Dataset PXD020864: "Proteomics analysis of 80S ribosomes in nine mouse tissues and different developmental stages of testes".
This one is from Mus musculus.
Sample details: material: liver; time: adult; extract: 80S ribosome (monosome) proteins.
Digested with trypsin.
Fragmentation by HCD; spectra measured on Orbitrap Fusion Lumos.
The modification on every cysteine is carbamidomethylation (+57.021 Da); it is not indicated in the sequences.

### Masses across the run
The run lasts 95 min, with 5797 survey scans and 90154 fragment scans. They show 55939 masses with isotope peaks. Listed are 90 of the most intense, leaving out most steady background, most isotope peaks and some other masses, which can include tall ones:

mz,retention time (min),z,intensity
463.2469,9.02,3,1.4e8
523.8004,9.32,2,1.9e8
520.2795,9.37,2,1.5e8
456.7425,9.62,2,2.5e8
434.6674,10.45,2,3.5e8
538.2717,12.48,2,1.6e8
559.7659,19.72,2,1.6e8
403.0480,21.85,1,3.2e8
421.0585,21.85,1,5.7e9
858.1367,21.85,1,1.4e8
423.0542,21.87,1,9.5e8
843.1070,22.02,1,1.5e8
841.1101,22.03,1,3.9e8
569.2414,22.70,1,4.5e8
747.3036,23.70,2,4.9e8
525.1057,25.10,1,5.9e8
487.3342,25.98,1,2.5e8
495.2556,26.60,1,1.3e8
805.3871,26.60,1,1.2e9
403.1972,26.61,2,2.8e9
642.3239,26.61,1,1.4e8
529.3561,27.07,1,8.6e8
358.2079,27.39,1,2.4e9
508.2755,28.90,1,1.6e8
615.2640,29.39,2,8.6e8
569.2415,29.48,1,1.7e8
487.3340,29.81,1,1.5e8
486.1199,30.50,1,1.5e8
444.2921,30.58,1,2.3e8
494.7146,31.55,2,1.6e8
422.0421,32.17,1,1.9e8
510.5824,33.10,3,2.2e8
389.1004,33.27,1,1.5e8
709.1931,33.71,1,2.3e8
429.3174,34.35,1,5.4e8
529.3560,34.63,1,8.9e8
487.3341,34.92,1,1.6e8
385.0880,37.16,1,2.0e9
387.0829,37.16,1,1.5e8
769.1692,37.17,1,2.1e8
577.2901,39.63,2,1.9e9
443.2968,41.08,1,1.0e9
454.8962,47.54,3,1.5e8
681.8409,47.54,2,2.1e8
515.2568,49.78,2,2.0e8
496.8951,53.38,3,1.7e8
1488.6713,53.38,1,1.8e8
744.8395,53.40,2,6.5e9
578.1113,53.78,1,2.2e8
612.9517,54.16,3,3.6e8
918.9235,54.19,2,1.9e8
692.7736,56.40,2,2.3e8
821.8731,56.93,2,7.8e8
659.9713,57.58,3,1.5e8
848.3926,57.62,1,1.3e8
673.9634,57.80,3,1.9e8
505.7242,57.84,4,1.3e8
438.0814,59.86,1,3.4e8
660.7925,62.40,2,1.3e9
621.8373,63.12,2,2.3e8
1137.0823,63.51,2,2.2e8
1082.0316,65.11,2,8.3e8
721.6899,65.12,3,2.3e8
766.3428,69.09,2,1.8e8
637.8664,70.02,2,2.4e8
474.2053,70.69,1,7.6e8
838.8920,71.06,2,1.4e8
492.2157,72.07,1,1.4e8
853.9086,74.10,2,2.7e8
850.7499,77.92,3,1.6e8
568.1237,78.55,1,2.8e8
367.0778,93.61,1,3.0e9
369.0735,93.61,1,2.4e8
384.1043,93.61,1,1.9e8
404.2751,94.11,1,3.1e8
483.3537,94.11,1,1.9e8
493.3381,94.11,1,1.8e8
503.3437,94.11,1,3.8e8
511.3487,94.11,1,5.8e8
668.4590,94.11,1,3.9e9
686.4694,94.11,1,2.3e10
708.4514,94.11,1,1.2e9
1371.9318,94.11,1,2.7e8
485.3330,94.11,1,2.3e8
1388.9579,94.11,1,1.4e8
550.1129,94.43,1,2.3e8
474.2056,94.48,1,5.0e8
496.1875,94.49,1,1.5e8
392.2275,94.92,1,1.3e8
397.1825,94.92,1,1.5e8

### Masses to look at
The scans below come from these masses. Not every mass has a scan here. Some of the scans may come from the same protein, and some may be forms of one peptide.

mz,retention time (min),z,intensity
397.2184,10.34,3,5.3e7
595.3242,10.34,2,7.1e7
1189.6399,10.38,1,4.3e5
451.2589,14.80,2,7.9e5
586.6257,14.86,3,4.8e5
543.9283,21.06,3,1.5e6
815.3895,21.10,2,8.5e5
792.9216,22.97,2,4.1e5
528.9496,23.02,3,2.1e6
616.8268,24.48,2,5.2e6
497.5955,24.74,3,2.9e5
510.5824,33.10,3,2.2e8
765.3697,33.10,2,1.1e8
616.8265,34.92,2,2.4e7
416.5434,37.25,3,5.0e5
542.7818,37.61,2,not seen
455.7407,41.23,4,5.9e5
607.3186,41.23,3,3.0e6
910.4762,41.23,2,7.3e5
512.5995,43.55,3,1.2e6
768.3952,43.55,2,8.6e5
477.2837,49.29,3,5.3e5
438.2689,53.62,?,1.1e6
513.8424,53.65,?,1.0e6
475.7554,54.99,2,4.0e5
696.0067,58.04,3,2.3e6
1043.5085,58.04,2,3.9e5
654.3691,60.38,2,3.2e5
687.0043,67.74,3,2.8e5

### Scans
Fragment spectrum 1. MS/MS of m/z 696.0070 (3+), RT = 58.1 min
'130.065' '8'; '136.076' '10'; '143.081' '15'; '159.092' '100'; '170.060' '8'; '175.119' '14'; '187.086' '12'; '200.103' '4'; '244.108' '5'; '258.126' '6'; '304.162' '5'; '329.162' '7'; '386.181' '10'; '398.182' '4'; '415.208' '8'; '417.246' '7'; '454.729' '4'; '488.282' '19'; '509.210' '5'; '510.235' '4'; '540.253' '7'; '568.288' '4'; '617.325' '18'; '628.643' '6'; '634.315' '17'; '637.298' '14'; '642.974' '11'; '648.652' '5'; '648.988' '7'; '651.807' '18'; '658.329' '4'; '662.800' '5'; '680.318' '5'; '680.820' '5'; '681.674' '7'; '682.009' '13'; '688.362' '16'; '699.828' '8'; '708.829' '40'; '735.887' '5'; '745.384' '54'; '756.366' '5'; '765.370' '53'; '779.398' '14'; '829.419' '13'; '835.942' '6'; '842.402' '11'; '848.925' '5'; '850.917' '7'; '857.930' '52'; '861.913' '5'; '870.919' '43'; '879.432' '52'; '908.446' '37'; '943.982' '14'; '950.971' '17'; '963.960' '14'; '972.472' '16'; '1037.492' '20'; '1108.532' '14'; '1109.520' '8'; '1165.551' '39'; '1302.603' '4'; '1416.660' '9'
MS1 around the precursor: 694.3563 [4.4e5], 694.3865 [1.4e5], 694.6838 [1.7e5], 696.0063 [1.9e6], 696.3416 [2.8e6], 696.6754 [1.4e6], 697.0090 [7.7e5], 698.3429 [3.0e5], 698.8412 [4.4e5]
Ions assigned: y1 +R at 175.119 | y2 +E at 304.162 | y3 +L at 417.246 | y4 +A at 488.282 | y5 +E at 617.325 | y6 +A at 688.362 | y7 +G at 745.384 | y8 +Y at 908.446 | y8++ at 454.729 | y9 +E at 1037.492 | y10 +A at 1108.532 | y11 +G at 1165.551 | y12 +H at 1302.603 | y12++ at 651.807 | y13++ +G at 680.318 | y14 +G at 1416.660 | y14++ at 708.829 | y15++ +I at 765.370 | y16++ +K[Carbamyl] at 850.917 | y17++ +G at 879.432 | y18++ +W at 972.472 | y18+++ at 648.652 | b2 +AA at 143.081 | b3 +W at 329.162 | b4 +G at 386.181 | b14++ at 699.828 | y15-H2O++ at 756.366 | y16-NH3++ at 842.402 | y17-NH3++ at 870.919 | y18-NH3++ at 963.960 | b5-NH3 at 540.253 | internal WG at 244.108 | internal AW at 258.126 | internal WGK[Carbamyl] at 415.208 | Imm-Y at 136.076 | Imm-W at 159.092 | y18+++ iso1 at 648.988 | y13++ iso1 at 680.820
Possible sequences:
1. AAWGK[Carbamyl]IGGHGAEYGAEALER (90%)

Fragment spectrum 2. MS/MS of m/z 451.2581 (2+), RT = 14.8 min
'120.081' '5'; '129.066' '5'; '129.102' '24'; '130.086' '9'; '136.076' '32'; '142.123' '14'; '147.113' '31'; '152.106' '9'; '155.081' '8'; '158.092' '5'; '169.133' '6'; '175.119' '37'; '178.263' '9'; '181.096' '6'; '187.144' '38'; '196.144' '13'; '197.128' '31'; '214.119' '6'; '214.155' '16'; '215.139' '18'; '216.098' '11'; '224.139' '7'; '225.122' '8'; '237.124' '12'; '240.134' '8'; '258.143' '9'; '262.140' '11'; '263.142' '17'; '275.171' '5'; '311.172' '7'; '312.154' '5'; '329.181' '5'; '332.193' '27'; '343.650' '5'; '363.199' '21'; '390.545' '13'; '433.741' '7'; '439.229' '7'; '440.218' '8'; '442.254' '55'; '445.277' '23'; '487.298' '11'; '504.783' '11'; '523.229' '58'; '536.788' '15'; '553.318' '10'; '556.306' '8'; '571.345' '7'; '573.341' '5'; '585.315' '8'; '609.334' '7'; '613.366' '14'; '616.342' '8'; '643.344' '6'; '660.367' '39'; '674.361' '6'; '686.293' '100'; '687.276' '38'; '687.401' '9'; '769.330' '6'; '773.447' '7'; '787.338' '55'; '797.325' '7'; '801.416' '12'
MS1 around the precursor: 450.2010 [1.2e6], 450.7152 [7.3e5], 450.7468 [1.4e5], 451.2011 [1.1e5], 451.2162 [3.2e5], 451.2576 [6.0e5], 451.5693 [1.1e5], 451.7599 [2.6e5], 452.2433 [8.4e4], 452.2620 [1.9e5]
Ions assigned: y1 +K at 147.113 | y2 +Q at 275.171 | y3 +G at 332.193 | y4 +L at 445.277 | y5 +Q at 573.341 | y6 +S at 660.367 | y7 +L at 773.447 | b3 +QLS at 329.181 | y1-H2O at 129.102 | y1-NH3 at 130.086 | y2-NH3 at 258.143 | y5-NH3 at 556.306 | y6-NH3 at 643.344 | b2-H2O at 224.139 | b2-NH3 at 225.122 | b3-H2O at 311.172 | b3-NH3 at 312.154 | b4-H2O at 439.229 | b4-NH3 at 440.218 | b6-H2O at 609.334 | a2 at 214.155 | prec-H2O++ at 442.254
Possible sequences:
1. QLSQLGQK (99%)

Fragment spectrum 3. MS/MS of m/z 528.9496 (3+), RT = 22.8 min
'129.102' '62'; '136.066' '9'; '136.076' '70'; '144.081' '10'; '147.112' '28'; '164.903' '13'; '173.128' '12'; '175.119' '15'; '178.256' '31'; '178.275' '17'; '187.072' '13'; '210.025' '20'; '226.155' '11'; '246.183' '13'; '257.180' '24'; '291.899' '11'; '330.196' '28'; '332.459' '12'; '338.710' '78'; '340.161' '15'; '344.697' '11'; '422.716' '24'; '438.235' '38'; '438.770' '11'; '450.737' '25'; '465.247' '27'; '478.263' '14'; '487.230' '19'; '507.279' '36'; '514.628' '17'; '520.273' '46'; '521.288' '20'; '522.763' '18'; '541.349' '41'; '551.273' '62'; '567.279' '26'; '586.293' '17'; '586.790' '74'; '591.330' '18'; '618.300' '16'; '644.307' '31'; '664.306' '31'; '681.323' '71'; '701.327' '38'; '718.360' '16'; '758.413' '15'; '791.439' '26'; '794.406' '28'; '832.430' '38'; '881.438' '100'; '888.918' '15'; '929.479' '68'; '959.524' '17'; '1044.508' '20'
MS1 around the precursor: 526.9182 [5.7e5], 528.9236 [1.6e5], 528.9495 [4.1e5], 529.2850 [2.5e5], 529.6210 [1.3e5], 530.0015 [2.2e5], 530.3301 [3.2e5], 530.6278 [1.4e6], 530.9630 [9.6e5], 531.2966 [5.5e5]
Ions assigned: y1 +K at 147.112 | y4 +GYA at 438.235 | y5 +E at 567.279 | y6 +N at 681.323 | y7 +L at 794.406 | y8 +S at 881.438 | y9 +Y at 1044.508 | b2++ +KK at 129.102 | b5 +GNI at 541.349 | b7 +YS at 791.439 | Imm-Y at 136.076
Possible sequences:
1. KKGNIYSLNEGYAK (99%)

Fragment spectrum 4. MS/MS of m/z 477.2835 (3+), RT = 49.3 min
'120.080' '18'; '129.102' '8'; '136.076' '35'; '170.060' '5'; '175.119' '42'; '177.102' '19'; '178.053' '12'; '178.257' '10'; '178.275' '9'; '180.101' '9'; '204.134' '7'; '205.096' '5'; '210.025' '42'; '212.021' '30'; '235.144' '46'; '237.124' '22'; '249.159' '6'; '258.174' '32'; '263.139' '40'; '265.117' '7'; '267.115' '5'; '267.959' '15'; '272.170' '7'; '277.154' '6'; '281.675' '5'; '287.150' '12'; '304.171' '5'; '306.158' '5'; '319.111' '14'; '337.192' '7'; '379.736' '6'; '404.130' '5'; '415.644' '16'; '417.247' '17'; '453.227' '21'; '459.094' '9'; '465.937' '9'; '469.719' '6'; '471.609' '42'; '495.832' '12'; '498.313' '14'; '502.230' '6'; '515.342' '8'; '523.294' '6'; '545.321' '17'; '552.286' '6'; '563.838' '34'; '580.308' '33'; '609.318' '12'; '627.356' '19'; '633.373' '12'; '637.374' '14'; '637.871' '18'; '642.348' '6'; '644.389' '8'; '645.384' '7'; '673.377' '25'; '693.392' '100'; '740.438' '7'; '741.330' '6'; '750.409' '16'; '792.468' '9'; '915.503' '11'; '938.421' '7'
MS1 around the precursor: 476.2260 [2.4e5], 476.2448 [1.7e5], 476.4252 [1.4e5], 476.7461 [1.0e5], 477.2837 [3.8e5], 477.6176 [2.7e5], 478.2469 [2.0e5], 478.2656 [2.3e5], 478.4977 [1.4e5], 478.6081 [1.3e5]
Ions assigned: y1 +R at 175.119 | y4 +ALR at 515.342 | y4++ at 258.174 | y5 +E at 644.389 | y9++ at 563.838 | b4 at 545.321 | b5 +Q at 673.377 | b5++ at 337.192 | b7 +LE at 915.503 | y4-NH3 at 498.313 | y5-NH3 at 627.356 | y6-NH3 at 740.438 | y10-NH3++ at 633.373 | b2-NH3 at 287.150 | a5 at 645.384 | prec-NH3+++ at 471.609 | Imm-F at 120.080
Possible sequences:
1. FRLQQLEALRR (99%)

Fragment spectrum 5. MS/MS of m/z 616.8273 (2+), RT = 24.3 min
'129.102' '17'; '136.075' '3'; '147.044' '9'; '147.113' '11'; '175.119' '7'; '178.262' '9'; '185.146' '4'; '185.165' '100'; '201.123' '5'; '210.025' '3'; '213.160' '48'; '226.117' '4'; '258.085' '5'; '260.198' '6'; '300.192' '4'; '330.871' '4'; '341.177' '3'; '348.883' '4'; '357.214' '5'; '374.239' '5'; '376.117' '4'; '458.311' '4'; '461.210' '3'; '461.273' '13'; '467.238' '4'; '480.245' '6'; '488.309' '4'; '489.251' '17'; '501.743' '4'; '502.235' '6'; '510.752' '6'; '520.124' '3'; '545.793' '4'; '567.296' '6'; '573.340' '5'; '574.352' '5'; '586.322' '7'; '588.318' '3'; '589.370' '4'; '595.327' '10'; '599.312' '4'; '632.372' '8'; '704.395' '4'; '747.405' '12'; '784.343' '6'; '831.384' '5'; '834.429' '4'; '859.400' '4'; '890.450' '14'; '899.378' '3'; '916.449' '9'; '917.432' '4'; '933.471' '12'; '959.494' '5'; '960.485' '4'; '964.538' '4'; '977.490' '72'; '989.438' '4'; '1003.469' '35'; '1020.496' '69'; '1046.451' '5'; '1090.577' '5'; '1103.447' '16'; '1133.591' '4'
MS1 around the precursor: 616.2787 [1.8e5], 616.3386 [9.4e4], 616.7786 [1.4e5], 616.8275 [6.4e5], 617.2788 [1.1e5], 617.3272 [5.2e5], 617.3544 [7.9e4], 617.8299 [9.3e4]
Ions assigned: y1 +K at 147.113 | y2 +I at 260.198 | y3 +N at 374.239 | y4 +S at 461.273 | y5 +K[Carbamyl] at 632.372 | y6 +D at 747.405 | y8 +GE at 933.471 | y8++ at 467.238 | y9 +S at 1020.496 | y9++ at 510.752 | y10 +L at 1133.591 | y10++ at 567.296 | b2 +VL at 213.160 | b3 +S at 300.192 | b4 +G at 357.214 | y1-H2O at 129.102 | y8-NH3 at 916.449 | y9-NH3 at 1003.469 | y9-H2O++ at 501.743 | y9-NH3++ at 502.235 | a2 at 185.165 | internal LS at 201.123
Possible sequences:
1. VLSGEDK[Carbamyl]SNIK (85%)

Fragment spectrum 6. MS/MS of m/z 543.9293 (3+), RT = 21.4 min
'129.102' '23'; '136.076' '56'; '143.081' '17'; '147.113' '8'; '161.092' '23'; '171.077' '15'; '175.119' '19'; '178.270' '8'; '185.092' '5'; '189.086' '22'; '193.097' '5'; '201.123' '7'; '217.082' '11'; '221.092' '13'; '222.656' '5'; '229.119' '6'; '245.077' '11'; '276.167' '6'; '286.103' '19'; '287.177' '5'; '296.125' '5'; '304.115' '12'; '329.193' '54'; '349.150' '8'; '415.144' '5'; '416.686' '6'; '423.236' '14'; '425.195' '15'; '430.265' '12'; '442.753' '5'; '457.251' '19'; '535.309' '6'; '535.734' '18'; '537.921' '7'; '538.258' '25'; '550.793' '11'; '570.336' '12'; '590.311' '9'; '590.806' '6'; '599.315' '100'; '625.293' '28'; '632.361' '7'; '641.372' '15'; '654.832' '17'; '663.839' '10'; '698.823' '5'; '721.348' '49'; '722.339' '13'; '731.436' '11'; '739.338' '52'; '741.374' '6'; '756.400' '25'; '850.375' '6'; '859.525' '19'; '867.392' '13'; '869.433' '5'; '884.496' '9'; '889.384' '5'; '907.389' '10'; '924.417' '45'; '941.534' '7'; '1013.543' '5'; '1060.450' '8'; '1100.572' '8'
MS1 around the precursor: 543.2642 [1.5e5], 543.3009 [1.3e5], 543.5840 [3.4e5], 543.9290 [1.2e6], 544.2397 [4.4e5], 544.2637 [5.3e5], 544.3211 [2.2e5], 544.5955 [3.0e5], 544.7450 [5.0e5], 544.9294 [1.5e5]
Ions assigned: y1 +R at 175.119 | y3 +PG at 329.193 | y4 +Q at 457.251 | y5 +L at 570.336 | y6 +A at 641.372 | y7 +D at 756.400 | y8 +K at 884.496 | y8++ at 442.753 | y9 +E at 1013.543 | y10 +S at 1100.572 | y10++ at 550.793 | y11++ +P at 599.315 | y12++ +E at 663.839 | y13++ +D at 721.348 | b2 +ST at 189.086 | b3 +D at 304.115 | b10 at 1060.450 | y11-H2O++ at 590.311 | y11-NH3++ at 590.806 | y12-H2O++ at 654.832 | b2-H2O at 171.077 | b3-H2O at 286.103 | b4-H2O at 415.144 | a2 at 161.092 | prec-H2O+++ at 537.921 | prec-NH3+++ at 538.258 | internal PS at 185.092 | internal TD at 217.082 | internal DE at 245.077
Possible sequences:
1. STDEPSEKDALQPGR (99%)
Probably co-isolated: YGQNSDFTR (2+, m/z 544.24): b2 at 221.092 | y2 at 276.167 | b3 at 349.150 | y3 at 423.236 | y5 at 625.293 | y6 at 739.338 | y7 at 867.392 | y8 at 924.417

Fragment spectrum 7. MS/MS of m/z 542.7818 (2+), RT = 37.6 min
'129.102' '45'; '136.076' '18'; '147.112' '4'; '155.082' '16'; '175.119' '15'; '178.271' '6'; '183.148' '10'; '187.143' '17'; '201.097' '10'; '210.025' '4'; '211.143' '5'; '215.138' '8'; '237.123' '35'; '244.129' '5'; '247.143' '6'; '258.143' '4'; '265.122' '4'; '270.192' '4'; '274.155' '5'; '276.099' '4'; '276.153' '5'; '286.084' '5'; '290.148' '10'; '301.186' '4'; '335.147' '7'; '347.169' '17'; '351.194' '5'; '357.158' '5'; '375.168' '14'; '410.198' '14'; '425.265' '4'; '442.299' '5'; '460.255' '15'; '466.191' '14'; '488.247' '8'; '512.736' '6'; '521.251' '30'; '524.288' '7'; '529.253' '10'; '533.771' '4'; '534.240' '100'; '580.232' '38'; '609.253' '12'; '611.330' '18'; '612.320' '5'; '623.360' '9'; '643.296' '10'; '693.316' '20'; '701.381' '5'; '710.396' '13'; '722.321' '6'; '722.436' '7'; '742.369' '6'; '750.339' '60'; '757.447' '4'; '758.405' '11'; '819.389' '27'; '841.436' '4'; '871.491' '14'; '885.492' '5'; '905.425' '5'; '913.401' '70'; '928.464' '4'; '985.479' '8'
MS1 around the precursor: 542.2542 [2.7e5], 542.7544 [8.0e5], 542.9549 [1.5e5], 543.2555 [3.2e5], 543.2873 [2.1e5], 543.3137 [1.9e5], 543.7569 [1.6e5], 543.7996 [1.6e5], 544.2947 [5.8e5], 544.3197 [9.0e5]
Ions assigned: y1 +R at 175.119 | y3 +IH at 425.265 | y5 +AD at 611.330 | y6 +V at 710.396 | y7 +M at 841.436 | y8 +S at 928.464 | y9 +G at 985.479 | b3 +VGS at 244.129 | b4 +M at 375.168 | b4-H2O at 357.158 | a2 at 129.102 | prec-H2O++ at 533.771
Possible sequences:
1. VGSMVADIHR (95%)

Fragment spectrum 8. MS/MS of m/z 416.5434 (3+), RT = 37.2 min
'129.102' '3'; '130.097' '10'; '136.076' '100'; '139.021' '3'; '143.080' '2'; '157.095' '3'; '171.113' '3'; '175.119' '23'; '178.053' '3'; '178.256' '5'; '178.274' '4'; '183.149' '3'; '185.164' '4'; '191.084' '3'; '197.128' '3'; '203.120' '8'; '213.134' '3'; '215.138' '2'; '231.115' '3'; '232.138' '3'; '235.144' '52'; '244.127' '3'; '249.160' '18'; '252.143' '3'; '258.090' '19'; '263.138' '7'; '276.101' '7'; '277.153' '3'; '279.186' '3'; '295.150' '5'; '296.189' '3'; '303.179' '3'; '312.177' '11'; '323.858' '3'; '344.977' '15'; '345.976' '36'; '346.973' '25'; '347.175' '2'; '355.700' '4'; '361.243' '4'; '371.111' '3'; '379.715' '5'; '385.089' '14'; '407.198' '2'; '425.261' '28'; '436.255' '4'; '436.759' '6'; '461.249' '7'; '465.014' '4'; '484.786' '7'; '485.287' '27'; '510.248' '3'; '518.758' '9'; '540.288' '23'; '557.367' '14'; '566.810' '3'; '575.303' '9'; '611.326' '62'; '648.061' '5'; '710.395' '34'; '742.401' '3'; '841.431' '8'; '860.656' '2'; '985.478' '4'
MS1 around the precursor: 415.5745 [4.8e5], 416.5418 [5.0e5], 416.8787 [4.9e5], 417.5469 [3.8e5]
Against scan 7, the neutral mass is about 163.06 Da heavier. Recurring here: that scan's y1, y3, y5, y6, y7 and y9.
Ions assigned: y1 +R at 175.119 | y2 +H at 312.177 | y3 +I at 425.261 | y3++ at 213.134 | y4 +D at 540.288 | y5 +A at 611.326 | y6 +V at 710.395 | y6++ at 355.700 | y7 +M at 841.431 | y9 +GS at 985.478 | b2 +YV at 263.138 | y2-NH3 at 295.150 | a2 at 235.144 | internal VG-CO at 129.102 | internal VG at 157.095 | internal VA at 171.113 | internal MV-CO at 203.120 | internal MV at 231.115 | internal VGS at 244.127 | internal GSM-H2O at 258.090 | internal GSM at 276.101 | Imm-Y at 136.076
Possible sequences:
1. YVGSMVADIHR (99%)

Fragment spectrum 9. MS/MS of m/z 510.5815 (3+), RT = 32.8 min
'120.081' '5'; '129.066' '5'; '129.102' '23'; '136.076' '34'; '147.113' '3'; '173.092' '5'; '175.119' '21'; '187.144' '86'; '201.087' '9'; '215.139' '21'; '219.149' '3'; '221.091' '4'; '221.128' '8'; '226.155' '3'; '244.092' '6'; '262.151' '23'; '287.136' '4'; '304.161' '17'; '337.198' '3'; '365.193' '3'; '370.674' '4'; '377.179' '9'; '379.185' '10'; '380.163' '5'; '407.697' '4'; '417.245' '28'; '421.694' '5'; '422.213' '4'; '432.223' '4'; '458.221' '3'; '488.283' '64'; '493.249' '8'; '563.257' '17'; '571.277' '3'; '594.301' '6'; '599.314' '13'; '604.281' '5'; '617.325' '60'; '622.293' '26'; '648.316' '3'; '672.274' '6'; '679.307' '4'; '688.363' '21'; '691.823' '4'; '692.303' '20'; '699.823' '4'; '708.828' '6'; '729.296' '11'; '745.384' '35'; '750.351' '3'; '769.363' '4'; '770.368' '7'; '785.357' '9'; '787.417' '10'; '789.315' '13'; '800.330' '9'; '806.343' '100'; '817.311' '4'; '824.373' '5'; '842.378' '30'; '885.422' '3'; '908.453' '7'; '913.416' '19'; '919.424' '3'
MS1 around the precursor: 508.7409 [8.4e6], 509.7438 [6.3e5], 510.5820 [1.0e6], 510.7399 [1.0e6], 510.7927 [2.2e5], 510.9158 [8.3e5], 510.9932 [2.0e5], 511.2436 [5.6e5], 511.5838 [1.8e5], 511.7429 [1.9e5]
Against scan 1, this peptide measures about 556.28 Da lighter. Recurring here: that scan's y2, y3, y4, y5, y6, y7, y8 and y14++. Moved by the same mass, divided by the ion's charge: scan 1's b14++ to 421.694 (b9++ here).
Ions assigned: y1 +R at 175.119 | y2 +E at 304.161 | y3 +L at 417.245 | y4 +A at 488.283 | y5 +E at 617.325 | y6 +A at 688.363 | y7 +G at 745.384 | y8 +Y at 908.453 | y14++ at 708.828 | b4 at 365.193 | b5 +G at 422.213 | b6 +A at 493.249 | b7 +E at 622.293 | b8 +Y at 785.357 | b9 +G at 842.378 | b9++ at 421.694 | b10 +A at 913.416 | y2-NH3 at 287.136 | y5-H2O at 599.314 | y14-H2O++ at 699.823 | b7-H2O at 604.281 | b9-H2O at 824.373 | a4 at 337.198 | a7 at 594.301 | a10 at 885.422 | internal GA at 129.066 | internal AE-CO at 173.092 | internal AE at 201.087 | internal YG at 221.091 | Imm-Y at 136.076
Possible sequences:
1. IGGHGAEYGAEALER (99%)

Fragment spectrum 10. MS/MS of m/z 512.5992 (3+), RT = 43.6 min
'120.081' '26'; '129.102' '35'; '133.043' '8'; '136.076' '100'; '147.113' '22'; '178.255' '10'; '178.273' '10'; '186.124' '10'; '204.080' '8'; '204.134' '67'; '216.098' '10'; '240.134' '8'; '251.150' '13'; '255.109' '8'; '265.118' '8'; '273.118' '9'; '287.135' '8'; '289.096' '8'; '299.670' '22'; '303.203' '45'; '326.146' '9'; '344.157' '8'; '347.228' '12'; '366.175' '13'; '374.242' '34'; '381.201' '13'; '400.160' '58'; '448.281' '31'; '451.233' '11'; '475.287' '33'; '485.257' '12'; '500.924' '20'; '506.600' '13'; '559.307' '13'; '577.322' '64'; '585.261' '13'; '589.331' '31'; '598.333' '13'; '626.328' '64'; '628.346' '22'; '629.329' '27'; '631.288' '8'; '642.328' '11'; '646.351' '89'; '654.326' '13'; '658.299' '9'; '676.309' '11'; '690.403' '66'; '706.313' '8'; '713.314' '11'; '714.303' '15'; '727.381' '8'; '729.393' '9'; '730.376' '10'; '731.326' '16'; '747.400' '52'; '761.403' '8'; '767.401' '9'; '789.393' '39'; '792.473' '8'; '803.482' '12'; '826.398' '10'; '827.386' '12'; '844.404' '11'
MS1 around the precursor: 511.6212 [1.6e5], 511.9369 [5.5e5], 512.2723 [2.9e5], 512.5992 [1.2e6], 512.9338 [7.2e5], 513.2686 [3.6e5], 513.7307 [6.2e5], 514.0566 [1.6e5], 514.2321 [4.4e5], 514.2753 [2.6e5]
Ions assigned: y1 +K at 147.113 | y2 +G at 204.134 | y3 +V at 303.203 | y4 +A at 374.242 | y5 +T at 475.287 | y6 +N at 589.331 | y7 +G at 646.351 | y8 +T at 747.400 | b3 +FDH at 400.160 | b5 +IL at 626.328 | b6 +Y at 789.393 | y1-H2O at 129.102 | y2-H2O at 186.124 | y7-H2O at 628.346 | y7-NH3 at 629.329 | y8-H2O at 729.393 | y8-NH3 at 730.376 | a5 at 598.333 | a6 at 761.403 | prec-H2O+++ at 506.600 | internal NT at 216.098 | internal HI at 251.150 | internal TGN-H2O at 255.109 | internal YT at 265.118 | internal TGN at 273.118 | internal NTA at 287.135 | internal GNTA at 344.157 | internal DHI at 366.175 | Imm-F at 120.081 | Imm-Y at 136.076
Possible sequences:
1. FDHILYTGNTAVGK (99%)
Probably co-isolated: QKTEDELLETSLK (3+, m/z 511.94): y3 at 347.228 | y5 at 577.322 | y6 at 690.403 | b6 at 731.326 | y7 at 803.482 | b7 at 844.404

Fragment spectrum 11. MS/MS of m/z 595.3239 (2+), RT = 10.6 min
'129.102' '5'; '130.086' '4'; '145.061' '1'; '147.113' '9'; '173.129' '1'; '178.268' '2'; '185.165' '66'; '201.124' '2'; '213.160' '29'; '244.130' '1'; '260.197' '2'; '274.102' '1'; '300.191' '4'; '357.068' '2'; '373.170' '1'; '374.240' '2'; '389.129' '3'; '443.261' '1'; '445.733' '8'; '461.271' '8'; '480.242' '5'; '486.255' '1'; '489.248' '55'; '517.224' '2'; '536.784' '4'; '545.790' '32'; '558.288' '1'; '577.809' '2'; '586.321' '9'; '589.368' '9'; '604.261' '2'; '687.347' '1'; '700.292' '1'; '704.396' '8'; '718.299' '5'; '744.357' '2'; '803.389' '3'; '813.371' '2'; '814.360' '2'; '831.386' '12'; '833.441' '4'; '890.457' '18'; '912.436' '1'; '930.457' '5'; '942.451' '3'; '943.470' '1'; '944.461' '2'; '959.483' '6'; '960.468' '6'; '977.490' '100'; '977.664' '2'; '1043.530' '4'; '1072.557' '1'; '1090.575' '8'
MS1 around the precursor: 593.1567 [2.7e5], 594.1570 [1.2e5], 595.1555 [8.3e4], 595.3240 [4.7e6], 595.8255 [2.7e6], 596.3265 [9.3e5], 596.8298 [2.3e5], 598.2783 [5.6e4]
Compared with scan 5, the neutral mass is about 43.01 Da lighter. Shared peaks include that scan's b2, b3, y1, y2, y3 and y4. Shifted by that mass, divided by the ion's charge: scan 5's y5 to 589.368, y6 to 704.396, y8 to 890.457, y8++ to 445.733, y9 to 977.490.
Ions assigned: y1 +K at 147.113 | y2 +I at 260.197 | y3 +N at 374.240 | y4 +S at 461.271 | y5 +K at 589.368 | y6 +D at 704.396 | y7 +E at 833.441 | y8 +G at 890.457 | y8++ at 445.733 | y9 +S at 977.490 | y9++ at 489.248 | y10 +L at 1090.575 | y10++ at 545.790 | b2 +VL at 213.160 | b3 +S at 300.191 | b5 +GE at 486.255 | b9 at 930.457 | b10 +I at 1043.530 | y1-H2O at 129.102 | y1-NH3 at 130.086 | y4-H2O at 443.261 | y9-H2O at 959.483 | y9-NH3 at 960.468 | y9-H2O++ at 480.242 | y10-H2O at 1072.557 | y10-H2O++ at 536.784 | b9-H2O at 912.436 | a2 at 185.165 | prec-H2O++ at 586.321 | internal SG at 145.061 | internal LS-CO at 173.129 | internal LS at 201.124 | internal DK at 244.130 | internal SGE at 274.102 | internal EDK at 373.170 | internal SGED at 389.129
Possible sequences:
1. VLSGEDKSNIK (99%)

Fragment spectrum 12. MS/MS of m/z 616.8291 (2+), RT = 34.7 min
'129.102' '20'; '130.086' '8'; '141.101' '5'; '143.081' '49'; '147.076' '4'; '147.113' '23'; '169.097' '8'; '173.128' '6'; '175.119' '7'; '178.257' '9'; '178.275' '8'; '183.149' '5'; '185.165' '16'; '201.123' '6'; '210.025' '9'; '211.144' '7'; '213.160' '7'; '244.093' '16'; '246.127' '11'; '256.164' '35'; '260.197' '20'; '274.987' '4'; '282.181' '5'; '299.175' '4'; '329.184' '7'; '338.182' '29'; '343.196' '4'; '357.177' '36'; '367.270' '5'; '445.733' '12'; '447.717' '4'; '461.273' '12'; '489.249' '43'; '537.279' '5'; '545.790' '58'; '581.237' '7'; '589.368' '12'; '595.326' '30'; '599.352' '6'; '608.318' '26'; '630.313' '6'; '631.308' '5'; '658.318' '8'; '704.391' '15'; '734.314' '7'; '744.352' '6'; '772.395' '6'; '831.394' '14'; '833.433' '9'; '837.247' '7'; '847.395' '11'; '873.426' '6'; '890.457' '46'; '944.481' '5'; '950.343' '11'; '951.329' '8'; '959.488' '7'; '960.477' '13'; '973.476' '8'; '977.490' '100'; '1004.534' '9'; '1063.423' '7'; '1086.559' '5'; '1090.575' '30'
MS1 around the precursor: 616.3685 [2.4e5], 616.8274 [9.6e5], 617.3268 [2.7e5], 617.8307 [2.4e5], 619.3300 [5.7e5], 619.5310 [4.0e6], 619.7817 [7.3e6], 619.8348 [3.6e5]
The same precursor as scan 5, but 10 min later. A modification may sit on another residue here, which would move the fragments between the two sites. Shared peaks include that scan's y1, y2 and y4.
Ions assigned: y1 +K at 147.113 | y2 +I at 260.197 | y4 +SN at 461.273 | y5 +K at 589.368 | y6 +D at 704.391 | y7 +E at 833.433 | y8 +G at 890.457 | y8++ at 445.733 | y9 +S at 977.490 | y9++ at 489.249 | y10 +L at 1090.575 | y10++ at 545.790 | b1 +[Carbamyl]-V at 143.081 | b2 +L at 256.164 | b3 +S at 343.196 | y1-H2O at 129.102 | y1-NH3 at 130.086 | y8-NH3 at 873.426 | y9-H2O at 959.488 | y10-NH3++ at 537.279 | prec-NH3++ at 608.318 | internal LS-CO at 173.128 | internal LS at 201.123
Possible sequences:
1. [Carbamyl]-VLSGEDKSNIK (85%)

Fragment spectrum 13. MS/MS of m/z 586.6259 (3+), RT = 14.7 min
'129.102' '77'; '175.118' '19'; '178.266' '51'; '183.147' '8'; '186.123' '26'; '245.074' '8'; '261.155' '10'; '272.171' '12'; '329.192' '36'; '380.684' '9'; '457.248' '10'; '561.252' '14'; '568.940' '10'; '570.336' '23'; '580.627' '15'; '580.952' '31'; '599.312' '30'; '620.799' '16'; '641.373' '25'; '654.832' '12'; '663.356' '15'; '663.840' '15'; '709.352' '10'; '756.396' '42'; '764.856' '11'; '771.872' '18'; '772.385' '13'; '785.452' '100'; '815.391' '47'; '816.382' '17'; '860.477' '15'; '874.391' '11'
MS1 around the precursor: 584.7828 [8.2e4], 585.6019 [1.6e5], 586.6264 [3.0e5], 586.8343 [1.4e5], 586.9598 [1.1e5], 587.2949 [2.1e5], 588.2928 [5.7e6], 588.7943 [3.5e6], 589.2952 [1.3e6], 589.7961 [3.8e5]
Against scan 6, this peptide measures about 128.09 Da heavier. Shared peaks include that scan's y1, y3, y4, y5, y6, y7, y11++ and y12++.
Ions assigned: y1 +R at 175.118 | y3 +PG at 329.192 | y4 +Q at 457.248 | y5 +L at 570.336 | y6 +A at 641.373 | y7 +D at 756.396 | y11++ at 599.312 | y12++ +E at 663.840 | y14++ +TD at 771.872 | y15++ +S at 815.391 | b5 at 561.252 | y12-H2O++ at 654.832 | prec-H2O+++ at 580.627 | prec-NH3+++ at 580.952 | internal DE at 245.074
Possible sequences:
1. KSTDEPSEKDALQPGR (99%)

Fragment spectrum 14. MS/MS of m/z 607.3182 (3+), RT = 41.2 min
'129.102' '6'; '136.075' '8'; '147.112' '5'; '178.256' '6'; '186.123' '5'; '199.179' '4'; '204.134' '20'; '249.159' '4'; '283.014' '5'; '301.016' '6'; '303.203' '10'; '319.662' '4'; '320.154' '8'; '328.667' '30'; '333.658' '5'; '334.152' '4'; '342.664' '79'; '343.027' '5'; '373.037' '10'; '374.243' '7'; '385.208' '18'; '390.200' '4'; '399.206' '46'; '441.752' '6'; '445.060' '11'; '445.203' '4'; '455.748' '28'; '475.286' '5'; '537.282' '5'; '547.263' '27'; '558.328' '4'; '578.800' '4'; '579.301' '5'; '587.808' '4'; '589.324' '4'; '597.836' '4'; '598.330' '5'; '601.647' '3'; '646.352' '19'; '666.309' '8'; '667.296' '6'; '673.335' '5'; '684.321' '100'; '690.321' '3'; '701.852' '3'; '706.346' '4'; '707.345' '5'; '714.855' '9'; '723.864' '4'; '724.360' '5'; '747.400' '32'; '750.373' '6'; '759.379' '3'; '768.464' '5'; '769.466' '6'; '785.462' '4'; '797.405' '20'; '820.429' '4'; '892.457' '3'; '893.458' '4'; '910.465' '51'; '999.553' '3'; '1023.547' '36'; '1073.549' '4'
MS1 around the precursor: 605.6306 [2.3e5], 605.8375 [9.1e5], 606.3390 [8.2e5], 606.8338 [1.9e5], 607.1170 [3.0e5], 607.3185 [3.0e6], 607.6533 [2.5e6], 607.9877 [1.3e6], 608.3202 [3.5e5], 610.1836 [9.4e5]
Against scan 10, the neutral mass is about 284.16 Da heavier. Shared peaks include that scan's y1, y2, y3, y4, y5, y6, y7 and y8. Shifted by that mass: that scan's b3 to 684.321 (b5 here), b6 to 1073.549 (b8 here).
Ions assigned: y1 +K at 147.112 | y2 +G at 204.134 | y3 +V at 303.203 | y4 +A at 374.243 | y5 +T at 475.286 | y6 +N at 589.324 | y7 +G at 646.352 | y8 +T at 747.400 | y9 +Y at 910.465 | y10 +L at 1023.547 | b4 at 547.263 | b5 +H at 684.321 | b5++ at 342.664 | b6 +I at 797.405 | b6++ at 399.206 | b7++ +L at 455.748 | b8 +Y at 1073.549 | b8++ at 537.282 | b9++ +T at 587.808 | b11++ +GN at 673.335 | b12++ +T at 723.864 | b13++ +A at 759.379 | y1-H2O at 129.102 | y2-H2O at 186.123 | y9-H2O at 892.457 | b5-H2O at 666.309 | b5-NH3 at 667.296 | b5-H2O++ at 333.658 | b5-NH3++ at 334.152 | b6-H2O++ at 390.200 | b7-NH3 at 893.458 | b9-H2O++ at 578.800 | b12-H2O++ at 714.855 | b13-H2O++ at 750.373 | prec-NH3+++ at 601.647 | Imm-Y at 136.075 | b9-H2O++ iso1 at 579.301 | b12++ iso1 at 724.360
Possible sequences:
1. QRFDHILYTGNTAVGK (99%)

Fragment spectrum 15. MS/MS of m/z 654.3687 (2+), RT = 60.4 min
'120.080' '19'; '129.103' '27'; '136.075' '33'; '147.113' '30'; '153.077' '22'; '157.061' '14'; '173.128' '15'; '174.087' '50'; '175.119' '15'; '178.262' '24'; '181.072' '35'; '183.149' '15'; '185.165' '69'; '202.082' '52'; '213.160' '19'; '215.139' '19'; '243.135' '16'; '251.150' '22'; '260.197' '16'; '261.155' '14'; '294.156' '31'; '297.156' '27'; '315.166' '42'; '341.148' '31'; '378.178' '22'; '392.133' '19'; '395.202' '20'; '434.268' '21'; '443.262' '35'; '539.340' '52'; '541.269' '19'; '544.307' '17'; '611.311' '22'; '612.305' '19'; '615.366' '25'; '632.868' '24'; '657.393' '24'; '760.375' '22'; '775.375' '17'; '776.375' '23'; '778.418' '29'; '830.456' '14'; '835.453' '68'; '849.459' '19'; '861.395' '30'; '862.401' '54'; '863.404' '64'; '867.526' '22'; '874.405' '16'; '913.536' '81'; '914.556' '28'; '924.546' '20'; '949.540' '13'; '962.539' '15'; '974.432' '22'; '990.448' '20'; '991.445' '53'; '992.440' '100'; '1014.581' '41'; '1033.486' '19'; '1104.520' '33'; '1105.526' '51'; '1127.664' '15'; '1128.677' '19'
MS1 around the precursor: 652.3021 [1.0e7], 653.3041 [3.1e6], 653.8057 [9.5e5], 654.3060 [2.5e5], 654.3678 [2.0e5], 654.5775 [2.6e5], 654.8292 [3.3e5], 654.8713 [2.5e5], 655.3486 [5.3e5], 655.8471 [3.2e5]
Ions assigned: y1 +K at 147.113 | y3 +GG at 261.155 | y9 at 913.536 | y10 +T at 1014.581 | y11 +L at 1127.664 | b1 +[Carbamyl]-H at 181.072 | b2 +L at 294.156 | b3 +T at 395.202 | y1-H2O at 129.103 | a1 at 153.077 | y11 iso1 at 1128.677
Possible sequences:
1. [Carbamyl]-HLTPVTLELGGK (35%)

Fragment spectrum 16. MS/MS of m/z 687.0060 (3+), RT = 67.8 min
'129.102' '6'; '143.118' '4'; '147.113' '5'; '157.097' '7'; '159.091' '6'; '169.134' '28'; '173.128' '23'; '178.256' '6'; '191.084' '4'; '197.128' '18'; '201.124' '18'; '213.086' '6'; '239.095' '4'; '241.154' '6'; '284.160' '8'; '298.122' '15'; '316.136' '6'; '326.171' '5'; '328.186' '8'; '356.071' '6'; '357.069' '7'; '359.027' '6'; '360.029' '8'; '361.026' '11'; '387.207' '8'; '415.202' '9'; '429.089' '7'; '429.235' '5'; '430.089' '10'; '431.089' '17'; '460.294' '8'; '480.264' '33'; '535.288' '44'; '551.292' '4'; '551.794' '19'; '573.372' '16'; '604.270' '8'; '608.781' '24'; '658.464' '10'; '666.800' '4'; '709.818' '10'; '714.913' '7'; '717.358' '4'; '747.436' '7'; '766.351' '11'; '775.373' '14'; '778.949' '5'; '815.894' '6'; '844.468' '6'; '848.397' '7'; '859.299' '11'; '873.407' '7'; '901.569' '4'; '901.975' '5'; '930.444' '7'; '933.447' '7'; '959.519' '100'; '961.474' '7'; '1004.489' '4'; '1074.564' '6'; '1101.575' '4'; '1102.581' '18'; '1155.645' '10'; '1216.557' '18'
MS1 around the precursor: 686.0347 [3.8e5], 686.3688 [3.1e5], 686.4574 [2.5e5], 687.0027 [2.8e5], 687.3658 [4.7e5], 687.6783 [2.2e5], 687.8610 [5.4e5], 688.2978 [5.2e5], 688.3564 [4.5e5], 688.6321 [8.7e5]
Ions assigned: y6 at 775.373 | y8 +GT at 933.447 | y9 +A at 1004.489 | y11 +PD at 1216.557 | y11++ at 608.781 | y13++ +SD at 709.818 | y14++ +I at 766.351 | y15++ +V at 815.894 | y16++ +D at 873.407 | b2 +SL at 201.124 | b4 +LD at 429.235 | a2 at 173.128 | internal LDV at 328.186
Possible sequences:
1. SLLDVISDPDAGTPEDKMR (99%)
Probably co-isolated: MSPVPDLVPGSFK (2+, m/z 687.36): y1 at 147.113 | b4 at 415.202 | y5 at 535.288 | y7 at 747.436 | y9 at 959.519 | y11 at 1155.645

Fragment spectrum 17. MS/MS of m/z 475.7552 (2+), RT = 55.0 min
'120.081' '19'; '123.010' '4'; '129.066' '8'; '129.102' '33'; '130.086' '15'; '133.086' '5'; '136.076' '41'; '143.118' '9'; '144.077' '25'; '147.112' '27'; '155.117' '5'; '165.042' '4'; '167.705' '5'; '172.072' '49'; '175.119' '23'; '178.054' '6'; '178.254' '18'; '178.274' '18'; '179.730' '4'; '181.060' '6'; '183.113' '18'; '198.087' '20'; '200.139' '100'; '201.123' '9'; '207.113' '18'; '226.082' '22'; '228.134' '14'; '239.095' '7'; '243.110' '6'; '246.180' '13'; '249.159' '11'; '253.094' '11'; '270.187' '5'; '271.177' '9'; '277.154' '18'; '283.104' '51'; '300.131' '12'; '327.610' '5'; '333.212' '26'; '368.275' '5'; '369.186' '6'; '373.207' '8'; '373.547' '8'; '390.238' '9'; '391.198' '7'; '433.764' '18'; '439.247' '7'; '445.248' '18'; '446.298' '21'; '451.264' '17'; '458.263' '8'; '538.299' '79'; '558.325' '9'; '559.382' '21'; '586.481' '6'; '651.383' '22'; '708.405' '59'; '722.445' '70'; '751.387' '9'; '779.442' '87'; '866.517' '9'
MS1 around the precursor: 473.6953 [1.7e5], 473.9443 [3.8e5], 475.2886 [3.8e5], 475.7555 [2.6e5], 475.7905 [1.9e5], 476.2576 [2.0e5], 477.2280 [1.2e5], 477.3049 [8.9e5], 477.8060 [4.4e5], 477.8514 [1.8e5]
Ions assigned: y1 +R at 175.119 | y3 +YI at 451.264 | y4 +S at 538.299 | y5 +L at 651.383 | y6 +G at 708.405 | y7 +A at 779.442 | b1 +[Carbamyl]-Q at 172.072 | b2 +A at 243.110 | b3 +G at 300.131 | y2-NH3 at 271.177 | b2-NH3 at 226.082 | b3-NH3 at 283.104 | a1 at 144.077 | internal AG at 129.066 | internal LS-H2O at 183.113 | internal LS at 201.123 | internal YI-CO at 249.159 | internal YI at 277.154 | Imm-Y at 136.076
Possible sequences:
1. [Carbamyl]-QAGLSYIR (85%)

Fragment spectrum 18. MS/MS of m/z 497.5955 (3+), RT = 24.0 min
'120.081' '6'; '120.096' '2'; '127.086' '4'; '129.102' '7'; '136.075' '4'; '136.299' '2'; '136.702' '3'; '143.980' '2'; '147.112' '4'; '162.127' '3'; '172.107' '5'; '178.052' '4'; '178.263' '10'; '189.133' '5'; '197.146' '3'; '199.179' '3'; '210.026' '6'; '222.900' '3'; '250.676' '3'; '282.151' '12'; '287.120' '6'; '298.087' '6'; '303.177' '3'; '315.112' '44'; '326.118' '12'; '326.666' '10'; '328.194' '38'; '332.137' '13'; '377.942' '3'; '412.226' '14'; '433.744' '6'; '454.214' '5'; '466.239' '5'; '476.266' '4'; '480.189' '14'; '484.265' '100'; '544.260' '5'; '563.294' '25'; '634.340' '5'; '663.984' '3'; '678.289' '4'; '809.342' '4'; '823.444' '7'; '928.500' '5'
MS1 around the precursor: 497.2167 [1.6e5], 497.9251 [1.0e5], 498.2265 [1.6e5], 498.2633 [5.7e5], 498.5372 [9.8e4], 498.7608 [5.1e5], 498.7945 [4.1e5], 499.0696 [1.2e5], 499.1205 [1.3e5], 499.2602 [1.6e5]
Ions assigned: y3 +GAR at 303.177 | y4 +Y at 466.239 | y5 +P at 563.294 | y5++ at 282.151 | y6 +A at 634.340 | y11++ at 544.260 | b2++ +KK at 129.102 | b9 at 928.500 | b2-H2O++ at 120.096 | Imm-F at 120.081 | Imm-Y at 136.075
Possible sequences:
1. KKFPPDGSAPYGAR (90%)

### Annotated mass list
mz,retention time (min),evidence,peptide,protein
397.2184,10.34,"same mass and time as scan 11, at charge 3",VLSGEDKSNIK,Hba (or a close relative)
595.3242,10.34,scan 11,VLSGEDKSNIK,Hba (or a close relative)
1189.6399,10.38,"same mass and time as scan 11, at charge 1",VLSGEDKSNIK,Hba (or a close relative)
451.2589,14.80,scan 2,QLSQLGQK,Scfd1
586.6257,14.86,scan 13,KSTDEPSEKDALQPGR,Fbp1
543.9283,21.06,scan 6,STDEPSEKDALQPGR,Fbp1
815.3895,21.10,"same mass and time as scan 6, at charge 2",STDEPSEKDALQPGR,Fbp1
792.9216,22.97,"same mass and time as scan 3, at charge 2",KKGNIYSLNEGYAK,Fbp1
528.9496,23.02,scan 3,KKGNIYSLNEGYAK,Fbp1
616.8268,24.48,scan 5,VLSGEDK[Carbamyl]SNIK,Hba (or a close relative)
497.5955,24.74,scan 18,KKFPPDGSAPYGAR,Fbp1
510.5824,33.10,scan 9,IGGHGAEYGAEALER,Hba (or a close relative)
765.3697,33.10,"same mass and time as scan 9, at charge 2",IGGHGAEYGAEALER,Hba (or a close relative)
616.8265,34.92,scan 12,[Carbamyl]-VLSGEDKSNIK,Hba (or a close relative)
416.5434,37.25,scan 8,YVGSMVADIHR,Fbp1
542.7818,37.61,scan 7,VGSMVADIHR,Fbp1
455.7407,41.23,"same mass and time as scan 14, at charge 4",QRFDHILYTGNTAVGK,Aldh3a2
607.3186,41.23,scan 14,QRFDHILYTGNTAVGK,Aldh3a2
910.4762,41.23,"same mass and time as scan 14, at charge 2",QRFDHILYTGNTAVGK,Aldh3a2
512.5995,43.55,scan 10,FDHILYTGNTAVGK,Aldh3a2
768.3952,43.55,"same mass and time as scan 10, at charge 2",FDHILYTGNTAVGK,Aldh3a2
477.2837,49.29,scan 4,FRLQQLEALRR,Aldh3a2
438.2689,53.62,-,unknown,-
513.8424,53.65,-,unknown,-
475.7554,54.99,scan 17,[Carbamyl]-QAGLSYIR,Atp5f1e
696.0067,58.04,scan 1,AAWGK[Carbamyl]IGGHGAEYGAEALER,Hba (or a close relative)
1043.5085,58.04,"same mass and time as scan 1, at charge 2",AAWGK[Carbamyl]IGGHGAEYGAEALER,Hba (or a close relative)
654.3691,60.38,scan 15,[Carbamyl]-HLTPVTLELGGK (only a guess),"Aldh3a2 (or a close relative), if the peptide is right"
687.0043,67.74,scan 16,SLLDVISDPDAGTPEDKMR,Scfd1

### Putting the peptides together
- Scans 1, 5, 9, 11 and 12: 3 peptides of Hemoglobin subunit alpha (Hba, P01942). These scans cover residues 2-32 of its 142 residues.
- Scans 2 and 16: 2 peptides of Sec1 family domain-containing protein 1 (Scfd1, Q8BRF7). These scans cover residues 434-452 and 632-639 of its 639 residues.
- Scans 3, 6, 7, 8, 13 and 18: 6 peptides of Fructose-1,6-bisphosphatase 1 (Fbp1, Q9QXD6). These scans cover residues 143-158, 205-218 and 231-255 of its 338 residues.
- Scans 4, 10 and 14: 3 peptides of Aldehyde dehydrogenase family 3 member A2 (Aldh3a2, P47740). These scans cover residues 22-32 and 176-191 of its 484 residues. Scan 15 may belong here too.